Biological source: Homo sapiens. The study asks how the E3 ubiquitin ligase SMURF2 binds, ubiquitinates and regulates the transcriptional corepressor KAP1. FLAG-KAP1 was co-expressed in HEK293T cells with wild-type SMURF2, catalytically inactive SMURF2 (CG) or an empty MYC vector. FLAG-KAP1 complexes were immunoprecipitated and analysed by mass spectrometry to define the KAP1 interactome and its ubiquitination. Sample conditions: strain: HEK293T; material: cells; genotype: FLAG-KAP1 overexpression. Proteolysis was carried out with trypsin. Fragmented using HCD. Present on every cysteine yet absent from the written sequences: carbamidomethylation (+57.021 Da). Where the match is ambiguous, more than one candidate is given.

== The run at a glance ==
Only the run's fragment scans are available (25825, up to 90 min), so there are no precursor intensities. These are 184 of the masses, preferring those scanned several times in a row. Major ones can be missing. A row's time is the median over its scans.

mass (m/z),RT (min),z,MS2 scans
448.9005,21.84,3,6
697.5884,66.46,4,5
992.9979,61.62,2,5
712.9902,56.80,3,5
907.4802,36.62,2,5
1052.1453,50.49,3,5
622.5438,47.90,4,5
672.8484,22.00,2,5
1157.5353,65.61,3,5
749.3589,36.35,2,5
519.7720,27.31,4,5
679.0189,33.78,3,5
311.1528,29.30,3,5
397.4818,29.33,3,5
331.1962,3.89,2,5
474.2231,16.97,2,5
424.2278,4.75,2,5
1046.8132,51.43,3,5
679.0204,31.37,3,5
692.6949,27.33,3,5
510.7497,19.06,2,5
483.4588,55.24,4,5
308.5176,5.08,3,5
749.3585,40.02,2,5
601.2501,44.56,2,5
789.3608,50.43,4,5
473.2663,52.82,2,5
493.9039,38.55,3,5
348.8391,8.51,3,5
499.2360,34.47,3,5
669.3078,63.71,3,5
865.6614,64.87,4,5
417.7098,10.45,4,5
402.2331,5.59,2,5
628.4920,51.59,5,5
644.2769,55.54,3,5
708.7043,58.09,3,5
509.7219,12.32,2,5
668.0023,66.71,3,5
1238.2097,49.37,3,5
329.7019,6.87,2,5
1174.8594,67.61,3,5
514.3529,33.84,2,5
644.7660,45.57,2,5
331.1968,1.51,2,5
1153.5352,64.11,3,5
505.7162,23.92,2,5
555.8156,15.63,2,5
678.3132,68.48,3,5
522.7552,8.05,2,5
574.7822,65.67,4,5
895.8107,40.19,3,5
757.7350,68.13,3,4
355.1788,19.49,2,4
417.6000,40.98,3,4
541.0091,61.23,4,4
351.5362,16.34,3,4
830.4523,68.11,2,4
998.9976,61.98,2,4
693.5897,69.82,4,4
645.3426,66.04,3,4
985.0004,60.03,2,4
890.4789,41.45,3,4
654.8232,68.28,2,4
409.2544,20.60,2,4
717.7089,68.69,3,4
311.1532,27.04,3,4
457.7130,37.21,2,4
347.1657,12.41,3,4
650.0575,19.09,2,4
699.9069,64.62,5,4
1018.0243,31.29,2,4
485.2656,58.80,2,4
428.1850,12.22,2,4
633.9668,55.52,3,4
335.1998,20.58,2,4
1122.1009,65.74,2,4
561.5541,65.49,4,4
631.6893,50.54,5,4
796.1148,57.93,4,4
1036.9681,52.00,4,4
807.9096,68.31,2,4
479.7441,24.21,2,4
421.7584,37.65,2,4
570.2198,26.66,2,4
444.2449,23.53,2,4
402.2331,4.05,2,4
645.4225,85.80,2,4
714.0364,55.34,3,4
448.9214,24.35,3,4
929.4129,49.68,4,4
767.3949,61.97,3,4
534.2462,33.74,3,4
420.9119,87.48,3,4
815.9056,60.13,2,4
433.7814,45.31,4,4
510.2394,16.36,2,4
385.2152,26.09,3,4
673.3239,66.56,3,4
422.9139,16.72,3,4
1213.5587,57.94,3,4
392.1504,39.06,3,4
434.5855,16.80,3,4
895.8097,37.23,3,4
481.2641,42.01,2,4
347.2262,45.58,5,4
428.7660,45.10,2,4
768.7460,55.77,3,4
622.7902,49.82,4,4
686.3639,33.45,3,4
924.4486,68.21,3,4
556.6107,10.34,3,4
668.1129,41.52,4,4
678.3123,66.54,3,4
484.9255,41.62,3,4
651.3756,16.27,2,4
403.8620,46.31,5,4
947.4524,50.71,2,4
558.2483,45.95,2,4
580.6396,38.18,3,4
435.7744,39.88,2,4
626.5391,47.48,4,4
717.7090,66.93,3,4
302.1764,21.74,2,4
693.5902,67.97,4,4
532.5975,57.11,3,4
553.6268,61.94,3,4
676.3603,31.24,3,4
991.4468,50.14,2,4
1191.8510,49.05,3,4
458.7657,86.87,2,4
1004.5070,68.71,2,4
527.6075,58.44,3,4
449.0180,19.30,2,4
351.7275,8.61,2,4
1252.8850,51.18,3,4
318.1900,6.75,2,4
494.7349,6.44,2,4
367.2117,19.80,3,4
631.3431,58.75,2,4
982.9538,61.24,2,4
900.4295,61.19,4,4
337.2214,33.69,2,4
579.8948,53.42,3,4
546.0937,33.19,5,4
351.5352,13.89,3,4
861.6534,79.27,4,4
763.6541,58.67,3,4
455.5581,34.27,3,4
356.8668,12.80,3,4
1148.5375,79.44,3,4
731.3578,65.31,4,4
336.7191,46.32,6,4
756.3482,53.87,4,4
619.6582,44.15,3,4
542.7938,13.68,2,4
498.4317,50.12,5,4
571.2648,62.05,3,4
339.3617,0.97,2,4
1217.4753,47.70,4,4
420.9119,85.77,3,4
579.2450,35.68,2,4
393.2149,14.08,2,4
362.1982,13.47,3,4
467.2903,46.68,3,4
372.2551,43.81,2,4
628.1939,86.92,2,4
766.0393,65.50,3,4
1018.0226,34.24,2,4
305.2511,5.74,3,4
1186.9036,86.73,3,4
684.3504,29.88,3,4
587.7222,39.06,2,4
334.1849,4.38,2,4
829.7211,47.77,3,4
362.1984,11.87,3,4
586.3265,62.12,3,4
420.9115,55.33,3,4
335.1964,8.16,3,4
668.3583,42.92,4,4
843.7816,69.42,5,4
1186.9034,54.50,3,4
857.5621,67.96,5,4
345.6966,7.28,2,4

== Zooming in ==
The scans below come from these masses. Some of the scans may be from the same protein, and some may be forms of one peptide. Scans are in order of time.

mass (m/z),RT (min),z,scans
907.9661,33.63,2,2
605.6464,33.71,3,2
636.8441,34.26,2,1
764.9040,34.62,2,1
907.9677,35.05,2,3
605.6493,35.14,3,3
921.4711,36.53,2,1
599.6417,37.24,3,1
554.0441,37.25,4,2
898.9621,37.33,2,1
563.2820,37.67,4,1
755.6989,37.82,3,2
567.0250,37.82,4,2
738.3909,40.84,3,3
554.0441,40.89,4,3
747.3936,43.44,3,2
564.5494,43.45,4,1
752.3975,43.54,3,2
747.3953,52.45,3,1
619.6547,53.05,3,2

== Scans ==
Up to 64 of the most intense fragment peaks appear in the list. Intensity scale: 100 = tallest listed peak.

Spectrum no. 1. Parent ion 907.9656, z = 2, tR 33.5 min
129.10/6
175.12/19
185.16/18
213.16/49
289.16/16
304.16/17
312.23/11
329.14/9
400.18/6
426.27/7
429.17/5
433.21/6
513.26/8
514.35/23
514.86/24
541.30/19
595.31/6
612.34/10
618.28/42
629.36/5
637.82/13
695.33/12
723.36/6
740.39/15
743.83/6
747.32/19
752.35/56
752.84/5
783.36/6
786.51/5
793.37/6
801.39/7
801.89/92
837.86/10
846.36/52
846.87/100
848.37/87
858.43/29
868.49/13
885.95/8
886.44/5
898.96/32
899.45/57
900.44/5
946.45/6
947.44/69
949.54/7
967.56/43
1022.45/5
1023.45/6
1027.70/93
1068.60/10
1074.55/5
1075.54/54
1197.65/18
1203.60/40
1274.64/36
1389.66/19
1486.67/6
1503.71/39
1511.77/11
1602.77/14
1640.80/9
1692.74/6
Best candidate: VLVNDAQKVTEGQQ(deam)ER [fairly confident, 90%]; else VLVNDAQKVTEGQ(deam)QER [doubtful, 10%]
Source protein: Transcription intermediary factor 1-beta (TRIM28, Q13263)
Peak labels (first sequence):
175.12	y1
304.16	y2
433.21	y3
618.28	y5
747.32	y6
848.37	y7
947.44	y8
1075.54	y9
1203.60	y10
1274.64	y11
637.82	y11++
1389.66	y12
695.33	y12++
1503.71	y13
752.35	y13++
1602.77	y14
801.89	y14++
858.43	y15++
213.16	b2
312.23	b3
426.27	b4
541.30	b5
612.34	b6
740.39	b7
868.49	b8
967.56	b9
1068.60	b10
1197.65	b11
1511.77	b14
1640.80	b15
1486.67	y13-NH3
793.37	y14-NH3++
595.31	b6-NH3
723.36	b7-NH3
949.54	b9-H2O
185.16	a2
898.96	p-H2O++
899.45	p-NH3++
329.14	int(VND)
400.18	int(VNDA)
429.17	int(NDAQ)

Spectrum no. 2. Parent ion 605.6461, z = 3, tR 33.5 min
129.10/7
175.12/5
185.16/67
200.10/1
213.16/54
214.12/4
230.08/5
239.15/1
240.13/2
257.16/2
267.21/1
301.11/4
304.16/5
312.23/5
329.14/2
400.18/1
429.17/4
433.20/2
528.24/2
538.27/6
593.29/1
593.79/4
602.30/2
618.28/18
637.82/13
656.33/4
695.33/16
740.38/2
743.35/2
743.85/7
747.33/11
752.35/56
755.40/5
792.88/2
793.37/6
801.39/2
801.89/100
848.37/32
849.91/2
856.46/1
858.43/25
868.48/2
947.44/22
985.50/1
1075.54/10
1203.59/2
Same neutral mass as scan 1, at another charge and at about the same time. Shared peaks include scan 1's y8, y9, y10, y11++, y12++, y13++, y14++ and y15++.
Best candidate: VLVNDAQKVTEGQQ(deam)ER [fairly confident, 95%]
Source protein: Transcription intermediary factor 1-beta (TRIM28, Q13263)
Peak labels:
175.12	y1
304.16	y2
433.20	y3
618.28	y5
747.33	y6
848.37	y7
947.44	y8
1075.54	y9
538.27	y9++
1203.59	y10
602.30	y10++
637.82	y11++
695.33	y12++
752.35	y13++
801.89	y14++
858.43	y15++
213.16	b2
312.23	b3
740.38	b7
868.48	b8
593.29	y10-H2O++
593.79	y10-NH3++
743.35	y13-H2O++
743.85	y13-NH3++
792.88	y14-H2O++
793.37	y14-NH3++
849.91	y15-NH3++
185.16	a2
200.10	int(AQ)
214.12	int(VN)
230.08	int(ND)
257.16	int(QK)
301.11	int(NDA)
329.14	int(VND)
400.18	int(VNDA)
429.17	int(NDAQ)

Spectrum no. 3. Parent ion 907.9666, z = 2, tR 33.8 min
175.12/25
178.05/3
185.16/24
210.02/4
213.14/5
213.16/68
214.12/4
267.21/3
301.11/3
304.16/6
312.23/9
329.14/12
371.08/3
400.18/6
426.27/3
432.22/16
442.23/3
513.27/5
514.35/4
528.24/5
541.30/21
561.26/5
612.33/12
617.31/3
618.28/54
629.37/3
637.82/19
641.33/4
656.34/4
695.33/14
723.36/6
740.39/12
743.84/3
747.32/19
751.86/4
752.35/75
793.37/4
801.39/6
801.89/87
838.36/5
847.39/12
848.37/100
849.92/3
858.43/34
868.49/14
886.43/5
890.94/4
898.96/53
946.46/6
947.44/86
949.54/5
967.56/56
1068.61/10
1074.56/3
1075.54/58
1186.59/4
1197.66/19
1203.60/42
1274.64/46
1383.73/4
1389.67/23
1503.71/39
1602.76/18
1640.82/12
Same precursor as scan 1 and at about the same time. A modification may sit on another residue here, which would move the fragments between the two sites. The peaks in common include that scan's y11++, y12, y12++, y13, y13++, y14, y14++ and y15++.
Best candidate: VLVNDAQKVTEGQ(deam)QER [confident, 98%]
Source protein: Transcription intermediary factor 1-beta (TRIM28, Q13263)
Peak labels:
175.12	y1
304.16	y2
432.22	y3
561.26	y4
618.28	y5
747.32	y6
848.37	y7
947.44	y8
1075.54	y9
1203.60	y10
1274.64	y11
637.82	y11++
1389.67	y12
695.33	y12++
1503.71	y13
752.35	y13++
1602.76	y14
801.89	y14++
858.43	y15++
213.16	b2
312.23	b3
426.27	b4
541.30	b5
612.33	b6
740.39	b7
868.49	b8
967.56	b9
1068.61	b10
1197.66	b11
1383.73	b13
1640.82	b15
743.84	y13-NH3++
793.37	y14-NH3++
849.92	y15-NH3++
723.36	b7-NH3
949.54	b9-H2O
185.16	a2
898.96	p-H2O++
214.12	int(VN)
301.11	int(NDA)
329.14	int(VND)
400.18	int(VNDA)

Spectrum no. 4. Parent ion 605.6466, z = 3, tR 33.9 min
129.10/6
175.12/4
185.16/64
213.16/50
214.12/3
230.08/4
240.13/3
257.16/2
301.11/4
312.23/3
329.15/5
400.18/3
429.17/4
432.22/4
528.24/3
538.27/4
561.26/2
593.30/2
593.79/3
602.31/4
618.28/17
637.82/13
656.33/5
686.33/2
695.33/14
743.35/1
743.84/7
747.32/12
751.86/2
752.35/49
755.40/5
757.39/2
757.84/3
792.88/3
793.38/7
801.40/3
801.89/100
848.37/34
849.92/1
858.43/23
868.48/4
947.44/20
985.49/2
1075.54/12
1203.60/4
The same neutral mass as scan 3, in a different charge state and at about the same time. Recurring here: that scan's y8, y9, y10, y11++, y12++, y13++, y14++ and y15++.
Best candidate: VLVNDAQKVTEGQ(deam)QER [fairly confident, 95%]
Source protein: Transcription intermediary factor 1-beta (TRIM28, Q13263)
Peak labels:
175.12	y1
432.22	y3
561.26	y4
618.28	y5
747.32	y6
848.37	y7
947.44	y8
1075.54	y9
538.27	y9++
1203.60	y10
602.31	y10++
637.82	y11++
695.33	y12++
752.35	y13++
801.89	y14++
858.43	y15++
213.16	b2
312.23	b3
868.48	b8
593.30	y10-H2O++
593.79	y10-NH3++
686.33	y12-H2O++
743.35	y13-H2O++
743.84	y13-NH3++
792.88	y14-H2O++
793.38	y14-NH3++
849.92	y15-NH3++
185.16	a2
214.12	int(VN)
230.08	int(ND)
257.16	int(QK)
301.11	int(NDA)
329.15	int(VND)
400.18	int(VNDA)
429.17	int(NDAQ)

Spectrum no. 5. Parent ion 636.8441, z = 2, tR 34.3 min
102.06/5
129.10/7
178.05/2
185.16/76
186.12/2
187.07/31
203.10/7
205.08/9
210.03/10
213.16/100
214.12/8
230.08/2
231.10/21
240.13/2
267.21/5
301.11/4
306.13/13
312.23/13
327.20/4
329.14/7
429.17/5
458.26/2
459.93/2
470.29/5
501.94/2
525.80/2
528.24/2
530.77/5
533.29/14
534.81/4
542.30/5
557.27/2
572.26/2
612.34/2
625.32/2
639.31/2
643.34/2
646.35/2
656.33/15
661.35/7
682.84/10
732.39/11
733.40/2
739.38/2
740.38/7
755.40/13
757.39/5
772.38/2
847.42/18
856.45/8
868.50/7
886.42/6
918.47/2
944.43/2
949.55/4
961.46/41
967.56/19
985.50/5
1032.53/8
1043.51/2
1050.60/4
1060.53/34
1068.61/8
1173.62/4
Relative to scan 2, this peptide measures about 542.24 Da lighter. Recurring here: scan 2's b2 and b3. Moved by the same mass, divided by the ion's charge: that scan's y6 to 205.08 (y2 here), y7 to 306.13 (y3 here), y9 to 533.29 (y5 here), y10 to 661.35 (y6 here), y14++ to 530.77 (y10++ here).
Best candidate: VLVNDAQKVTEG [confident, 99%]
Source protein: Transcription intermediary factor 1-beta (TRIM28, Q13263)
Peak labels:
205.08	y2
306.13	y3
533.29	y5
661.35	y6
732.39	y7
847.42	y8
961.46	y9
1060.53	y10
530.77	y10++
1173.62	y11
213.16	b2
312.23	b3
612.34	b6
868.50	b8
967.56	b9
1068.61	b10
534.81	b10++
187.07	y2-H2O
643.34	y6-H2O
944.43	y9-NH3
949.55	b9-H2O
1050.60	b10-H2O
525.80	b10-H2O++
185.16	a2
186.12	int(VN-CO)
203.10	int(TE-CO)
214.12	int(VN)
230.08	int(ND)
231.10	int(TE)
301.11	int(NDA)
327.20	int(LVN)
329.14	int(VND)
429.17	int(NDAQ)
458.26	int(KVTE)
102.06	immonium E

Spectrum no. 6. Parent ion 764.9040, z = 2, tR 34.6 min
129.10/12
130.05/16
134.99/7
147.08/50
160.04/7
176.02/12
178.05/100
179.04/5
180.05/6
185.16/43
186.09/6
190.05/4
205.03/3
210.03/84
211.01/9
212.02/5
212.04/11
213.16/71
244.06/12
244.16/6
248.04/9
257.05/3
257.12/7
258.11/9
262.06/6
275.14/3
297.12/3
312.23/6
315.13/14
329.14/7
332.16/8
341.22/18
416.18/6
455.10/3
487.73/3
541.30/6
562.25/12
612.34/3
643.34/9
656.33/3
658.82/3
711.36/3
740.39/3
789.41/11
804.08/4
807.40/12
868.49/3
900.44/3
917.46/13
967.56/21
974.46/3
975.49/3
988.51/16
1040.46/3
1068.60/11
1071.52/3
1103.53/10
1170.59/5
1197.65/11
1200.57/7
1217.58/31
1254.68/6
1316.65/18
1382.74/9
Compared with scan 5, the neutral mass is about 256.12 Da heavier. Shared peaks include that scan's b2, b3, b6, b8, b9 and b10. Shifted by that mass: that scan's y3 to 562.25 (y5 here), y5 to 789.41 (y7 here), y6 to 917.46 (y8 here), y7 to 988.51 (y9 here), y8 to 1103.53 (y10 here).
Best candidate: VLVNDAQKVTEGQQ [confident, 99%]
Source protein: Transcription intermediary factor 1-beta (TRIM28, Q13263)
Peak labels:
147.08	y1
275.14	y2
332.16	y3
562.25	y5
789.41	y7
917.46	y8
988.51	y9
1103.53	y10
1217.58	y11
1316.65	y12
658.82	y12++
213.16	b2
312.23	b3
541.30	b5
612.34	b6
740.39	b7
868.49	b8
967.56	b9
1068.60	b10
1197.65	b11
1254.68	b12
130.05	y1-NH3
257.12	y2-H2O
258.11	y2-NH3
315.13	y3-NH3
900.44	y8-NH3
185.16	a2
186.09	int(GQ)
329.14	int(VND)
416.18	int(TEGQ)

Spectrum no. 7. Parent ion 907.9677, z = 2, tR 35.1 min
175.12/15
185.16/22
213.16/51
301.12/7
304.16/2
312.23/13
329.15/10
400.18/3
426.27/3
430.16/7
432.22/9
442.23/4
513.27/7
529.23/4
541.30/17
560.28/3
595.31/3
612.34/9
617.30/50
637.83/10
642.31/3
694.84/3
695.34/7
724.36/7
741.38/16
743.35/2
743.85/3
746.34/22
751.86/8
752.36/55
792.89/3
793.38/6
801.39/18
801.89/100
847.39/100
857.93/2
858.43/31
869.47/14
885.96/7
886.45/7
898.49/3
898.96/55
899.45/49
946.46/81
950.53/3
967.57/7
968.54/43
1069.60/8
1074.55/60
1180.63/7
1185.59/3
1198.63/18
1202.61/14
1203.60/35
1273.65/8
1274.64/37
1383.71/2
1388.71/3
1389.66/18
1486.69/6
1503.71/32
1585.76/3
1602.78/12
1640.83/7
The same precursor as scan 3. A modification may sit on another residue here, which would move the fragments between the two sites. The peaks in common include scan 3's y11++, y12, y12++, y13, y13++, y14, y14++ and y15++.
Best candidate: VLVNDAQ(deam)KVTEGQQER [confident, 99%]
Source protein: Transcription intermediary factor 1-beta (TRIM28, Q13263)
Peak labels:
175.12	y1
304.16	y2
432.22	y3
560.28	y4
617.30	y5
746.34	y6
847.39	y7
946.46	y8
1074.55	y9
1203.60	y10
1274.64	y11
637.83	y11++
1389.66	y12
695.34	y12++
1503.71	y13
752.36	y13++
1602.78	y14
801.89	y14++
858.43	y15++
213.16	b2
312.23	b3
426.27	b4
541.30	b5
612.34	b6
741.38	b7
869.47	b8
968.54	b9
1069.60	b10
1198.63	b11
1383.71	b13
1185.59	y10-H2O
1486.69	y13-NH3
743.35	y13-H2O++
743.85	y13-NH3++
1585.76	y14-NH3
792.89	y14-H2O++
793.38	y14-NH3++
595.31	b6-NH3
724.36	b7-NH3
950.53	b9-H2O
1180.63	b11-H2O
185.16	a2
898.96	p-H2O++
899.45	p-NH3++
301.12	int(NDA)
329.15	int(VND)
400.18	int(VNDA)
430.16	int(NDAQ(deam))
442.23	int(LVND)

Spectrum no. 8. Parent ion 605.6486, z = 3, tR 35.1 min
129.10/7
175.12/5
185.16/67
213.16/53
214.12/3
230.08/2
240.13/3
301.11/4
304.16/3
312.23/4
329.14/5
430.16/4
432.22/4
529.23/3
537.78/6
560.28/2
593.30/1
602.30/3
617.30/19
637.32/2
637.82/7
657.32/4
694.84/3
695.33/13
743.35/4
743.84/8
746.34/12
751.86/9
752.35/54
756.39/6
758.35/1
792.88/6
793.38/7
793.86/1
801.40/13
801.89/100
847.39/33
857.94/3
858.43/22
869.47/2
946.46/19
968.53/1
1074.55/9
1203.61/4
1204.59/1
Same neutral mass as scan 7, in a different charge state and at about the same time. Shared peaks include scan 7's y7, y8, y9, y11++, y12++, y13++, y14++ and y15++.
Best candidate: VLVNDAQ(deam)KVTEGQQER [confident, 98%]
Source protein: Transcription intermediary factor 1-beta (TRIM28, Q13263)
Peak labels:
175.12	y1
304.16	y2
432.22	y3
560.28	y4
617.30	y5
746.34	y6
847.39	y7
946.46	y8
1074.55	y9
537.78	y9++
602.30	y10++
637.82	y11++
695.33	y12++
752.35	y13++
801.89	y14++
858.43	y15++
213.16	b2
312.23	b3
869.47	b8
968.53	b9
756.39	b14++
593.30	y10-H2O++
743.35	y13-H2O++
743.84	y13-NH3++
792.88	y14-H2O++
793.38	y14-NH3++
185.16	a2
214.12	int(VN)
230.08	int(ND)
301.11	int(NDA)
329.14	int(VND)
430.16	int(NDAQ(deam))

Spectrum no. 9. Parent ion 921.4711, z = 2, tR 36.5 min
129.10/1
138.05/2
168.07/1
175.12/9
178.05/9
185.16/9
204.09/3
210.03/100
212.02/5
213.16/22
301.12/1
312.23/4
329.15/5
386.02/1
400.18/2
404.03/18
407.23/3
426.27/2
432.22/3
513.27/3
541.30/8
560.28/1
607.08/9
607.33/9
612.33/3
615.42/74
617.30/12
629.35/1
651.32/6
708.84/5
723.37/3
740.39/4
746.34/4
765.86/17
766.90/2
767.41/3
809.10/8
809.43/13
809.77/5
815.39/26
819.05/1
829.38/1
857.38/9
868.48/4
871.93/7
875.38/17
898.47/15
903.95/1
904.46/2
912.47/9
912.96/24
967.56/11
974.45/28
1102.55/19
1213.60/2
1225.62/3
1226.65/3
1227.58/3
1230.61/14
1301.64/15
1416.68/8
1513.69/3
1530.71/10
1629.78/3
Against scan 8, the neutral mass is about 27.00 Da heavier. Shared peaks include scan 8's b2, b3, y1, y3, y4, y5 and y6. Moved by the same mass, divided by the ion's charge: scan 8's y11++ to 651.32, y12++ to 708.84, y13++ to 765.86, y14++ to 815.39, y15++ to 871.93.
Best candidate: VLVNDAQKVT(fo)EGQQER [fairly confident, 90%]
Source protein: Transcription intermediary factor 1-beta (TRIM28, Q13263)
Peak labels:
175.12	y1
432.22	y3
560.28	y4
617.30	y5
746.34	y6
875.38	y7
974.45	y8
1102.55	y9
1230.61	y10
1301.64	y11
651.32	y11++
1416.68	y12
708.84	y12++
1530.71	y13
765.86	y13++
1629.78	y14
815.39	y14++
871.93	y15++
213.16	b2
312.23	b3
426.27	b4
541.30	b5
612.33	b6
740.39	b7
868.48	b8
967.56	b9
857.38	y7-H2O
1513.69	y13-NH3
723.37	b7-NH3
185.16	a2
912.47	p-H2O++
912.96	p-NH3++
301.12	int(NDA)
329.15	int(VND)
400.18	int(VNDA)

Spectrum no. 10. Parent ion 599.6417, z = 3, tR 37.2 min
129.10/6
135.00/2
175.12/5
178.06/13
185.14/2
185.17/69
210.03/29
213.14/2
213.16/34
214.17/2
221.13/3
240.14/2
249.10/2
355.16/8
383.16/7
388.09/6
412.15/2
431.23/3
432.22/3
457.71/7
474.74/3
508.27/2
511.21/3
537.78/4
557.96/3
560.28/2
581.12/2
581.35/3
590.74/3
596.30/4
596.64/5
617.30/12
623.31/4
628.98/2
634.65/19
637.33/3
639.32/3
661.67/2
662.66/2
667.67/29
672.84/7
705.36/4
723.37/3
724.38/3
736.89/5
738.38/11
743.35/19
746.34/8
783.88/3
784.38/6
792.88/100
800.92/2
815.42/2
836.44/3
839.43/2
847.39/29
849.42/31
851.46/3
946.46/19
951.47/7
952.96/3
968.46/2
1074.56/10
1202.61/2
Relative to scan 2, the neutral mass is about 18.01 Da lighter. The peaks in common include that scan's b2. Shifted by that mass, divided by the ion's charge: that scan's y13++ to 743.35, y14++ to 792.88, y15++ to 849.42.
Best candidate: VLVN(-nh3)DAQKVTEGQQER [leaning, 70%]
Source protein: Transcription intermediary factor 1-beta (TRIM28, Q13263), if the peptide is right
Peak labels:
432.22	y3
560.28	y4
617.30	y5
746.34	y6
847.39	y7
946.46	y8
1074.56	y9
537.78	y9++
1202.61	y10
637.33	y11++
743.35	y13++
792.88	y14++
849.42	y15++
213.16	b2
723.37	b7
851.46	b8
783.88	y14-H2O++
784.38	y14-NH3++
705.36	b7-H2O
738.38	b14-H2O++
383.16	int(VN(-nh3)DA)

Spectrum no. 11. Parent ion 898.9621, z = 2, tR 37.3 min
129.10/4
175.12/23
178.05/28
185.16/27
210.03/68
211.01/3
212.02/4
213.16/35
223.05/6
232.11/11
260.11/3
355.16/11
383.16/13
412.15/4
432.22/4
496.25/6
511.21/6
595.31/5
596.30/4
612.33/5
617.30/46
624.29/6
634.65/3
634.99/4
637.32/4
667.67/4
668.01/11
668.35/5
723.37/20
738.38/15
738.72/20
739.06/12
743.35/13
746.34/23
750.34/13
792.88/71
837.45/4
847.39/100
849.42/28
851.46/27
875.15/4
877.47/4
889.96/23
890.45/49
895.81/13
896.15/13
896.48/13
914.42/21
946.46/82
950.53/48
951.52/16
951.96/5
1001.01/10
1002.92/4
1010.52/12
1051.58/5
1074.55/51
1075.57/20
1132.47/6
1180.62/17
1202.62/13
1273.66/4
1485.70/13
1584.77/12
Compared with scan 2, this peptide measures about 18.01 Da lighter. Shared peaks include that scan's b2 and y1. Shifted by that mass, divided by the ion's charge: scan 2's y13++ to 743.35, y14++ to 792.88, y15++ to 849.42.
Best candidate: VLVN(-nh3)DAQKVTEGQQER [leaning, 75%]
Source protein: Transcription intermediary factor 1-beta (TRIM28, Q13263), if the peptide is right
Peak labels:
175.12	y1
432.22	y3
617.30	y5
746.34	y6
847.39	y7
946.46	y8
1074.55	y9
1202.62	y10
1273.66	y11
637.32	y11++
1485.70	y13
743.35	y13++
1584.77	y14
792.88	y14++
849.42	y15++
213.16	b2
595.31	b6
723.37	b7
851.46	b8
950.53	b9
1051.58	b10
1180.62	b11
738.38	b14-H2O++
185.16	a2
889.96	p-H2O++
890.45	p-NH3++
383.16	int(VN(-nh3)DA)
412.15	int(N(-nh3)DAQ)

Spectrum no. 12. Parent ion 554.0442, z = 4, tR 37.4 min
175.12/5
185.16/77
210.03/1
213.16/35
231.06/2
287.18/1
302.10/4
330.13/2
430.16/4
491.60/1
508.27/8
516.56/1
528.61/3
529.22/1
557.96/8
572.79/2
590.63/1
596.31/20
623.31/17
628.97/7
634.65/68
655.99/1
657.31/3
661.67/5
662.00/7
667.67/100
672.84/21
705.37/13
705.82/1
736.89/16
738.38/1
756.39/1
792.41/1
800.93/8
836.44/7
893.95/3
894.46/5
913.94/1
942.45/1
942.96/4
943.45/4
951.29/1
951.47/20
Relative to scan 8, the neutral mass is about 398.22 Da heavier. Shared peaks include scan 8's b2, b14++ and y1. Shifted by that mass, divided by the ion's charge: scan 8's y9++ to 736.89 (y12++ here), y13++ to 951.47 (y16++ here).
Best candidate: VLVN(deam)DAQKVTEGQQERLER [fairly confident, 95%]
Source protein: Transcription intermediary factor 1-beta (TRIM28, Q13263)
Peak labels:
175.12	y1
287.18	y4++
508.27	y8++
572.79	y9++
623.31	y10++
672.84	y11++
736.89	y12++
491.60	y12+++
800.93	y13++
836.44	y14++
557.96	y14+++
893.95	y15++
596.31	y15+++
951.47	y16++
634.65	y16+++
667.67	y17+++
705.37	y18+++
213.16	b2
756.39	b14++
792.41	y13-NH3++
942.45	y16-H2O++
942.96	y16-NH3++
185.16	a2
738.38	p+++
231.06	int(N(deam)D)
302.10	int(N(deam)DA)
330.13	int(VN(deam)D)
430.16	int(N(deam)DAQ)
894.46	y15++ isotope

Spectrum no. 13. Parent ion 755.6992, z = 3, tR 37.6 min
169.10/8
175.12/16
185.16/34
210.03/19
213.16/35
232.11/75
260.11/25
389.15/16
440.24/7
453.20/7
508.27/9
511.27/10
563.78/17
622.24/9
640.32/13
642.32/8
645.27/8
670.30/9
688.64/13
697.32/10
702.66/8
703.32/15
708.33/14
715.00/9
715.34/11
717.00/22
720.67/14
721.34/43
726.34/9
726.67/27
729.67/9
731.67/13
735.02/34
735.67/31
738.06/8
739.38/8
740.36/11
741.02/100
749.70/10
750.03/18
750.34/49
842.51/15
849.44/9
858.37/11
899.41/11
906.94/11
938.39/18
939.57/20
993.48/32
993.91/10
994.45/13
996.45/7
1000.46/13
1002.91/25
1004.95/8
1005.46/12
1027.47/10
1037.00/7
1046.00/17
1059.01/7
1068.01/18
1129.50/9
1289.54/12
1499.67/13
Best candidate: VLVNDAQKVTEGQQERLER + an iron(III) ion in place of three protons (+52.911 Da) (site open) [tentative, 40%]
Source protein: Transcription intermediary factor 1-beta (TRIM28, Q13263), if the peptide is right
Peak labels:
175.12	y1
508.27	y8++
213.16	b2
1046.00	b18++
563.78	y9-H2O++
1037.00	b18-H2O++
185.16	a2
749.70	p-H2O+++
750.03	p-NH3+++

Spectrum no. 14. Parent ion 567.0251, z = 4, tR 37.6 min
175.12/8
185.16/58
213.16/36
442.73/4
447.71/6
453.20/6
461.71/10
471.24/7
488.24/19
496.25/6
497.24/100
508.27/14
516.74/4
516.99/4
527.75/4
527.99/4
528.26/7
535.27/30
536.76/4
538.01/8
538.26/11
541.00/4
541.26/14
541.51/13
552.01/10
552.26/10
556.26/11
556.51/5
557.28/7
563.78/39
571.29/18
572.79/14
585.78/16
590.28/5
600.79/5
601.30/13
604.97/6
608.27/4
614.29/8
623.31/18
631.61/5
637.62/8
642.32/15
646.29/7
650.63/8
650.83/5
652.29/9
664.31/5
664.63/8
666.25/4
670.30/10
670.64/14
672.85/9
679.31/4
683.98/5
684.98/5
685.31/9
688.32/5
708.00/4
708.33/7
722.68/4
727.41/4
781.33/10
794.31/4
Best candidate: VLVNDAQKVTEGQQERLER + an iron(III) ion in place of three protons (+52.911 Da) (site open) [tentative, 40%]
Source protein: Transcription intermediary factor 1-beta (TRIM28, Q13263), if the peptide is right
Peak labels:
175.12	y1
508.27	y8++
572.79	y9++
623.31	y10++
672.85	y11++
684.98	y17+++
722.68	y18+++
213.16	b2
471.24	y7-NH3++
563.78	y9-H2O++
552.26	b10-H2O++
185.16	a2
685.31	y17+++ isotope

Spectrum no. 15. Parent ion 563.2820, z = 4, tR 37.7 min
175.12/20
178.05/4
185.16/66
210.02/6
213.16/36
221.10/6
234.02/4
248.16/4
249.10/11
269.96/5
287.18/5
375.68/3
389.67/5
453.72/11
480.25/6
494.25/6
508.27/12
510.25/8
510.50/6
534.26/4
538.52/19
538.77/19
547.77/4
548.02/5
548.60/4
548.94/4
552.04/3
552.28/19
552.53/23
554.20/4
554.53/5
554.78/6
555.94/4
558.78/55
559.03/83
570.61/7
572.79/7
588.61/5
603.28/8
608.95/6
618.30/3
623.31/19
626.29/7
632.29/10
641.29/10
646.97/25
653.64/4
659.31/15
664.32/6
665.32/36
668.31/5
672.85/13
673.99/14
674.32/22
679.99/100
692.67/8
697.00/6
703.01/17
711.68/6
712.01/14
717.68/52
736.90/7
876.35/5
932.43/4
Against scan 12, this peptide measures about 36.95 Da heavier. The peaks in common include scan 12's b2, y1, y4++, y8++, y9++, y10++, y11++ and y12++. Shifted by that mass, divided by the ion's charge: that scan's y16+++ to 646.97, y17+++ to 679.99, y18+++ to 717.68.
Best candidate: VLVNDAQKVTEGQQERLER and a calcium ion in place of two protons (+37.947 Da), position not fixed by the fragments [fairly confident, 90%]
Source protein: Transcription intermediary factor 1-beta (TRIM28, Q13263)
Peak labels:
175.12	y1
287.18	y4++
508.27	y8++
572.79	y9++
623.31	y10++
672.85	y11++
736.90	y12++
608.95	y15+++
646.97	y16+++
679.99	y17+++
510.25	y17++++
717.68	y18+++
538.52	y18++++
213.16	b2
453.72	b8++
618.30	b11++
692.67	b18+++
494.25	b9-H2O++
185.16	a2
558.78	p-H2O++++
559.03	p-NH3++++
510.50	y17++++ isotope
538.77	y18++++ isotope

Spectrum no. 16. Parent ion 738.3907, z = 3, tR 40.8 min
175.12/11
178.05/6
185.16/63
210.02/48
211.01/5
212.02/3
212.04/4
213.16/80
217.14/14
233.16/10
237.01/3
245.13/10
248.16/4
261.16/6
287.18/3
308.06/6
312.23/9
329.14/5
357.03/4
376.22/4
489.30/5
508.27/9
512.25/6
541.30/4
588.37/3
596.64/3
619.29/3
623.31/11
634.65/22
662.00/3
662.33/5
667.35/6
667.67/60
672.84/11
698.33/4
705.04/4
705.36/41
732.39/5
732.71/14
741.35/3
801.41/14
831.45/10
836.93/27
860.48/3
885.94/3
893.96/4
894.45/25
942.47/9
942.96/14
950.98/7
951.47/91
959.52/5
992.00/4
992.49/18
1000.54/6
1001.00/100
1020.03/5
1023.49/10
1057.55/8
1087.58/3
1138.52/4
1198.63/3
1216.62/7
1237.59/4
The same neutral mass as scan 12, in a different charge state, but 3 min later. A modification may sit on another residue here, which would move the fragments between the two sites. Recurring here: scan 12's y4++, y8++, y10++, y11++, y16++, y16+++, y17+++ and y18+++.
Best candidate: VLVNDAQ(deam)KVTEGQQERLER [confident, 98%]
Source protein: Transcription intermediary factor 1-beta (TRIM28, Q13263)
Peak labels:
175.12	y1
287.18	y4++
508.27	y8++
623.31	y10++
672.84	y11++
801.41	y13++
836.93	y14++
894.45	y15++
951.47	y16++
634.65	y16+++
1001.00	y17++
667.67	y17+++
1057.55	y18++
705.36	y18+++
213.16	b2
312.23	b3
541.30	b5
1198.63	b11
1020.03	b18++
885.94	y15-NH3++
942.47	y16-H2O++
942.96	y16-NH3++
992.00	y17-H2O++
992.49	y17-NH3++
185.16	a2
732.39	p-H2O+++
732.71	p-NH3+++
329.14	int(VND)

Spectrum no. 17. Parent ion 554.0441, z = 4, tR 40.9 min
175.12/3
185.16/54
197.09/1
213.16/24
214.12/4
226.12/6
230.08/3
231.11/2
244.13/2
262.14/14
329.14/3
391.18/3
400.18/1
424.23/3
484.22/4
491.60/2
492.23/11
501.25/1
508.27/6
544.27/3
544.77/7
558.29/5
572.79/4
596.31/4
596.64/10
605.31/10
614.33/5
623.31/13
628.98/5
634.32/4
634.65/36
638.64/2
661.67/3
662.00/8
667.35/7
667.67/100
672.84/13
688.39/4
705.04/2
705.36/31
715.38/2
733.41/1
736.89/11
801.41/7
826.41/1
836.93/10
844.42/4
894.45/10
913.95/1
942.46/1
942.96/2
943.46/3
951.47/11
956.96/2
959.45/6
Same precursor as scan 12, but 3 min later. A modification may sit on another residue here, which would move the fragments between the two sites. Shared peaks include scan 12's y10++, y11++, y12++, y12+++, y16++, y16+++, y17+++ and y18+++.
Best candidate: VLVNDAQ(deam)KVTEGQQERLER [confident, 98%]
Source protein: Transcription intermediary factor 1-beta (TRIM28, Q13263)
Peak labels:
175.12	y1
508.27	y8++
572.79	y9++
623.31	y10++
672.84	y11++
736.89	y12++
491.60	y12+++
801.41	y13++
836.93	y14++
558.29	y14+++
894.45	y15++
596.64	y15+++
951.47	y16++
634.65	y16+++
667.67	y17+++
705.36	y18+++
213.16	b2
942.46	y16-H2O++
942.96	y16-NH3++
185.16	a2
214.12	int(VN)
230.08	int(ND)
329.14	int(VND)
400.18	int(VNDA)
943.46	y16-NH3++ isotope

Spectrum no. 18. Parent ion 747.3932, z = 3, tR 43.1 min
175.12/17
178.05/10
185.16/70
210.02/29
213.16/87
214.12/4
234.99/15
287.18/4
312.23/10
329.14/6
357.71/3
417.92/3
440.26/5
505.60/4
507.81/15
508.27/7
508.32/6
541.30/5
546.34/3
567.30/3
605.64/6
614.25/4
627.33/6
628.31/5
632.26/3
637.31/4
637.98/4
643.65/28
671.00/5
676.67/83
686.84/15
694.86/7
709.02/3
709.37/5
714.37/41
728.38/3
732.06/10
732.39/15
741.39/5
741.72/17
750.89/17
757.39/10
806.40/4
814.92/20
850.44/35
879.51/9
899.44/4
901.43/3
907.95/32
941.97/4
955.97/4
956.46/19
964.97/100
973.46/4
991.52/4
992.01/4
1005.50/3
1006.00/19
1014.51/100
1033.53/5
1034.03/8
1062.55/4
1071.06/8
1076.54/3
Compared with scan 9, the neutral mass is about 398.23 Da heavier. Shared peaks include that scan's b2, b3, b5 and y1. Shifted by that mass, divided by the ion's charge: that scan's y11++ to 850.44 (y14++ here), y12++ to 907.95 (y15++ here), y13++ to 964.97 (y16++ here), y14++ to 1014.51 (y17++ here), y15++ to 1071.06 (y18++ here).
Best candidate: VLVNDAQKVT(fo)EGQQERLER [fairly confident, 85%]
Source protein: Transcription intermediary factor 1-beta (TRIM28, Q13263)
Peak labels:
175.12	y1
287.18	y4++
508.27	y8++
637.31	y10++
686.84	y11++
750.89	y12++
814.92	y13++
850.44	y14++
907.95	y15++
964.97	y16++
643.65	y16+++
1014.51	y17++
676.67	y17+++
1071.06	y18++
714.37	y18+++
213.16	b2
312.23	b3
541.30	b5
1033.53	b18++
628.31	y10-H2O++
806.40	y13-NH3++
899.44	y15-NH3++
955.97	y16-H2O++
956.46	y16-NH3++
1005.50	y17-H2O++
1006.00	y17-NH3++
185.16	a2
741.39	p-H2O+++
741.72	p-NH3+++
214.12	int(VN)
329.14	int(VND)
1034.03	b18++ isotope

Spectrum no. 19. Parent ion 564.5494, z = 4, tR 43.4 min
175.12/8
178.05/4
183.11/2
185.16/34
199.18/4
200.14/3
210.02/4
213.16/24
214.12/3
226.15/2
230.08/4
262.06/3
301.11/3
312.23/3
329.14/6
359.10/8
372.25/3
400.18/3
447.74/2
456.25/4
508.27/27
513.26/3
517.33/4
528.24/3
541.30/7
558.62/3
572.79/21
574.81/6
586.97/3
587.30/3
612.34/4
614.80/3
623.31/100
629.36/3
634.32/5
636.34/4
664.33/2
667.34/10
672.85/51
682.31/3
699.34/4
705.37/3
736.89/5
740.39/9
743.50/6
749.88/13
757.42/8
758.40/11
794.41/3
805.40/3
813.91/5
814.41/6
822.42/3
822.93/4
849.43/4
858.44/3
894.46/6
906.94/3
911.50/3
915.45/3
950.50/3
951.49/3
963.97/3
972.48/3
Compared with scan 15, this peptide measures about 5.07 Da heavier. The peaks in common include scan 15's b2, y1, y8++, y9++, y10++ and y11++. Shifted by that mass, divided by the ion's charge: that scan's b8++ to 456.25.
Best candidate: VLVNDAQK(carb)VTEGQQERLER [fairly confident, 90%]
Source protein: Transcription intermediary factor 1-beta (TRIM28, Q13263)
Peak labels:
175.12	y1
508.27	y8++
572.79	y9++
623.31	y10++
672.85	y11++
758.40	y12++
822.42	y13++
915.45	y15++
972.48	y16++
213.16	b2
312.23	b3
541.30	b5
612.34	b6
740.39	b7
911.50	b8
456.25	b8++
614.80	y10-NH3++
664.33	y11-NH3++
749.88	y12-NH3++
813.91	y13-NH3++
849.43	y14-NH3++
906.94	y15-NH3++
963.97	y16-NH3++
894.46	b8-NH3
447.74	b8-NH3++
185.16	a2
214.12	int(VN)
230.08	int(ND)
301.11	int(NDA)
329.14	int(VND)
400.18	int(VNDA)
814.41	y13-NH3++ isotope
822.93	y13++ isotope

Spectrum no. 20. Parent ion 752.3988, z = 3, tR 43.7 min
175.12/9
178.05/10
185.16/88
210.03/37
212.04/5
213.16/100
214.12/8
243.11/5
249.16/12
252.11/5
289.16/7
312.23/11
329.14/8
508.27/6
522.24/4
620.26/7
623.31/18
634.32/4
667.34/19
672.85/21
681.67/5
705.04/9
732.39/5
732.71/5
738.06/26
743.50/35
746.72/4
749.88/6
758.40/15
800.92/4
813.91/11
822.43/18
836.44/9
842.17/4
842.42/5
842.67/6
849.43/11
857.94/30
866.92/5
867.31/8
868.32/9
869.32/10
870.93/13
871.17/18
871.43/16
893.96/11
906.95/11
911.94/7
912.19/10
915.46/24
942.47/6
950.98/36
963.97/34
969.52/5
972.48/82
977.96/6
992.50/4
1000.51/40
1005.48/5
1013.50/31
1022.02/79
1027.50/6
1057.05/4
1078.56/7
The same neutral mass as scan 19, at another charge and at about the same time. Shared peaks include scan 19's y1, y8++, y10++, y11++, y12++, y13++, y15++ and y16++.
Best candidate: VLVNDAQK(carb)VTEGQQERLER [fairly confident, 90%]
Source protein: Transcription intermediary factor 1-beta (TRIM28, Q13263)
Peak labels:
175.12	y1
508.27	y8++
623.31	y10++
672.85	y11++
758.40	y12++
822.43	y13++
857.94	y14++
915.46	y15++
972.48	y16++
1022.02	y17++
681.67	y17+++
1078.56	y18++
213.16	b2
312.23	b3
749.88	y12-NH3++
813.91	y13-NH3++
849.43	y14-NH3++
906.95	y15-NH3++
963.97	y16-NH3++
1013.50	y17-NH3++
185.16	a2
746.72	p-NH3+++
214.12	int(VN)
329.14	int(VND)

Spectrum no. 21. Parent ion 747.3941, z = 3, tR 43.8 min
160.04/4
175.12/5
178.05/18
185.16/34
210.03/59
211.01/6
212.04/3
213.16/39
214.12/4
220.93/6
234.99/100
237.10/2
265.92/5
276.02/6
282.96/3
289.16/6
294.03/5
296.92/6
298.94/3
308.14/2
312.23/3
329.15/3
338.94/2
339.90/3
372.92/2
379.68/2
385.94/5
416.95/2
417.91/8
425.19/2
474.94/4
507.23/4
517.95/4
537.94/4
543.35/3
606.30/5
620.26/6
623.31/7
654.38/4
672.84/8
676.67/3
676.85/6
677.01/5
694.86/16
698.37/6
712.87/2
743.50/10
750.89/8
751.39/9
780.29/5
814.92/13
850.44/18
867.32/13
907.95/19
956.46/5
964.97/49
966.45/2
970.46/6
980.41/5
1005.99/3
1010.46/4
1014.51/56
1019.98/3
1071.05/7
Same precursor as scan 18. A modification may sit on another residue here, which would move the fragments between the two sites. Recurring here: that scan's y12++, y13++, y14++, y15++, y16++, y17++, y17+++ and y18++.
Best candidate: VLVNDAQK(fo)VTEGQQERLER [fairly confident, 90%]
Source protein: Transcription intermediary factor 1-beta (TRIM28, Q13263)
Peak labels:
175.12	y1
623.31	y10++
672.84	y11++
750.89	y12++
814.92	y13++
850.44	y14++
907.95	y15++
964.97	y16++
1014.51	y17++
676.67	y17+++
1071.05	y18++
213.16	b2
312.23	b3
956.46	y16-NH3++
1005.99	y17-NH3++
185.16	a2
214.12	int(VN)
329.15	int(VND)
677.01	y17+++ isotope
751.39	y12++ isotope

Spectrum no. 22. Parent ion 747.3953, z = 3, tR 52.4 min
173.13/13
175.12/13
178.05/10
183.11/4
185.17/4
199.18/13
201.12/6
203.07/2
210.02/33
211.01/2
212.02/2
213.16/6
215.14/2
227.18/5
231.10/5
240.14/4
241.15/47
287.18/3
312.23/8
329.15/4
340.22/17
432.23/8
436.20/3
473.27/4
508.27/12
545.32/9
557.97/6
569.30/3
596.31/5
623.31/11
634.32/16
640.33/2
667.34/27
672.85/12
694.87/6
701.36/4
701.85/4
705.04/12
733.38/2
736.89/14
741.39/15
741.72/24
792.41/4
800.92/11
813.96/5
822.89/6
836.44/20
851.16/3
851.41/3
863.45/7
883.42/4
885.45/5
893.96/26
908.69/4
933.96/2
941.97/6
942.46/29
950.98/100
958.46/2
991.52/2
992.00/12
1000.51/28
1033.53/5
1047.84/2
The same precursor as scan 21, but 9 min later. A modification may sit on another residue here, which would move the fragments between the two sites. Recurring here: that scan's y1, y10++ and y11++.
Best candidate: (fo)-VLVNDAQKVTEGQQERLER [fairly confident, 85%]
Source protein: Transcription intermediary factor 1-beta (TRIM28, Q13263)
Peak labels:
175.12	y1
287.18	y4++
508.27	y8++
623.31	y10++
672.85	y11++
736.89	y12++
800.92	y13++
836.44	y14++
893.96	y15++
950.98	y16++
634.32	y16+++
1000.51	y17++
667.34	y17+++
705.04	y18+++
241.15	b2
340.22	b3
569.30	b5
640.33	b6
1033.53	b18++
792.41	y13-NH3++
941.97	y16-H2O++
942.46	y16-NH3++
992.00	y17-NH3++
213.16	a2
312.23	a3
741.39	p-H2O+++
741.72	p-NH3+++
173.13	int(VT-CO)
183.11	int(VT-H2O)
201.12	int(VT)
231.10	int(TE)
329.15	int(VND)

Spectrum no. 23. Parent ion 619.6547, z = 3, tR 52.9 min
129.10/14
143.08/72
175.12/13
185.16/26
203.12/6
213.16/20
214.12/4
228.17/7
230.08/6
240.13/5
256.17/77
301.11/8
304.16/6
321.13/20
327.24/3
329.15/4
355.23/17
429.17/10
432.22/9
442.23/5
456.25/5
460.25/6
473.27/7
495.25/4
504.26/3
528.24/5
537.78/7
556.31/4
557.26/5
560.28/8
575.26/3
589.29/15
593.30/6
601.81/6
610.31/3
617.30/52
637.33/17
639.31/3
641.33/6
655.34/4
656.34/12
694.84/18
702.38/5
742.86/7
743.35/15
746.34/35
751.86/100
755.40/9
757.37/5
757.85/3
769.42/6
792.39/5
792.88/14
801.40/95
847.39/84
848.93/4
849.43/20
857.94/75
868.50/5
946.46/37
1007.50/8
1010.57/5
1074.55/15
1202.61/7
Relative to scan 9, this peptide measures about 15.01 Da heavier. Recurring here: scan 9's y1, y3, y4, y5 and y6.
Best candidate: (carb)-VLVNDAQKVTEGQQER [fairly confident, 85%]
Source protein: Transcription intermediary factor 1-beta (TRIM28, Q13263)
Peak labels:
175.12	y1
304.16	y2
432.22	y3
560.28	y4
617.30	y5
746.34	y6
847.39	y7
946.46	y8
1074.55	y9
537.78	y9++
1202.61	y10
601.81	y10++
637.33	y11++
694.84	y12++
751.86	y13++
801.40	y14++
857.94	y15++
143.08	b1
256.17	b2
355.23	b3
655.34	b6
456.25	b8++
1010.57	b9
556.31	b10++
742.86	y13-H2O++
743.35	y13-NH3++
792.39	y14-H2O++
792.88	y14-NH3++
848.93	y15-H2O++
849.43	y15-NH3++
228.17	a2
327.24	a3
185.16	int(LV-CO)
213.16	int(LV)
214.12	int(VN)
230.08	int(ND)
301.11	int(NDA)
329.15	int(VND)
429.17	int(NDAQ)
442.23	int(LVND)

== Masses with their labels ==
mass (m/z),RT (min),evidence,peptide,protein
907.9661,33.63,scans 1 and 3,VLVNDAQKVTEGQ(deam)QER,TRIM28
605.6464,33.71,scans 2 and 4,VLVNDAQKVTEGQ(deam)QER,TRIM28
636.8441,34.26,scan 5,VLVNDAQKVTEG,TRIM28
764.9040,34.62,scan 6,VLVNDAQKVTEGQQ,TRIM28
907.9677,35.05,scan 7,VLVNDAQ(deam)KVTEGQQER,TRIM28
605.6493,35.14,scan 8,VLVNDAQ(deam)KVTEGQQER,TRIM28
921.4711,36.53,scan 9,VLVNDAQKVT(fo)EGQQER,TRIM28
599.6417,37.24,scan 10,VLVN(-nh3)DAQKVTEGQQER (uncertain),"TRIM28, if the peptide is right"
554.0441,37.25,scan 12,VLVN(deam)DAQKVTEGQQERLER,TRIM28
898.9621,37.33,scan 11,VLVN(-nh3)DAQKVTEGQQER (uncertain),"TRIM28, if the peptide is right"
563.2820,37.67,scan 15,"VLVNDAQKVTEGQQERLER, carrying a calcium ion in place of two protons (+37.947 Da) at an undetermined site",TRIM28
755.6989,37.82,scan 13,"VLVNDAQKVTEGQQERLER plus an iron(III) ion in place of three protons (+52.911 Da), site not determined (only a guess)","TRIM28, if the peptide is right"
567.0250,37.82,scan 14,VLVNDAQKVTEGQQERLER with an iron(III) ion in place of three protons (+52.911 Da) (unlocalised) (only a guess),"TRIM28, if the peptide is right"
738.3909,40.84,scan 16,VLVNDAQ(deam)KVTEGQQERLER,TRIM28
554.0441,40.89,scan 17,VLVNDAQ(deam)KVTEGQQERLER,TRIM28
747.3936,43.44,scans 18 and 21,VLVNDAQK(fo)VTEGQQERLER,TRIM28
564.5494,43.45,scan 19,VLVNDAQK(carb)VTEGQQERLER,TRIM28
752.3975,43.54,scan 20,VLVNDAQK(carb)VTEGQQERLER,TRIM28
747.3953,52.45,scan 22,(fo)-VLVNDAQKVTEGQQERLER,TRIM28
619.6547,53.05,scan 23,(carb)-VLVNDAQKVTEGQQER,TRIM28

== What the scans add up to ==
- Scans 1, 2, 3, 4, 5, 6, 7, 8, 9, 12, 15, 16, 17, 18, 19, 20, 21, 22 and 23: 4 peptides of Transcription intermediary factor 1-beta (TRIM28, Q13263). These scans cover residues 312-330 of its 835 residues. Scans 10, 11, 13 and 14 may belong here too.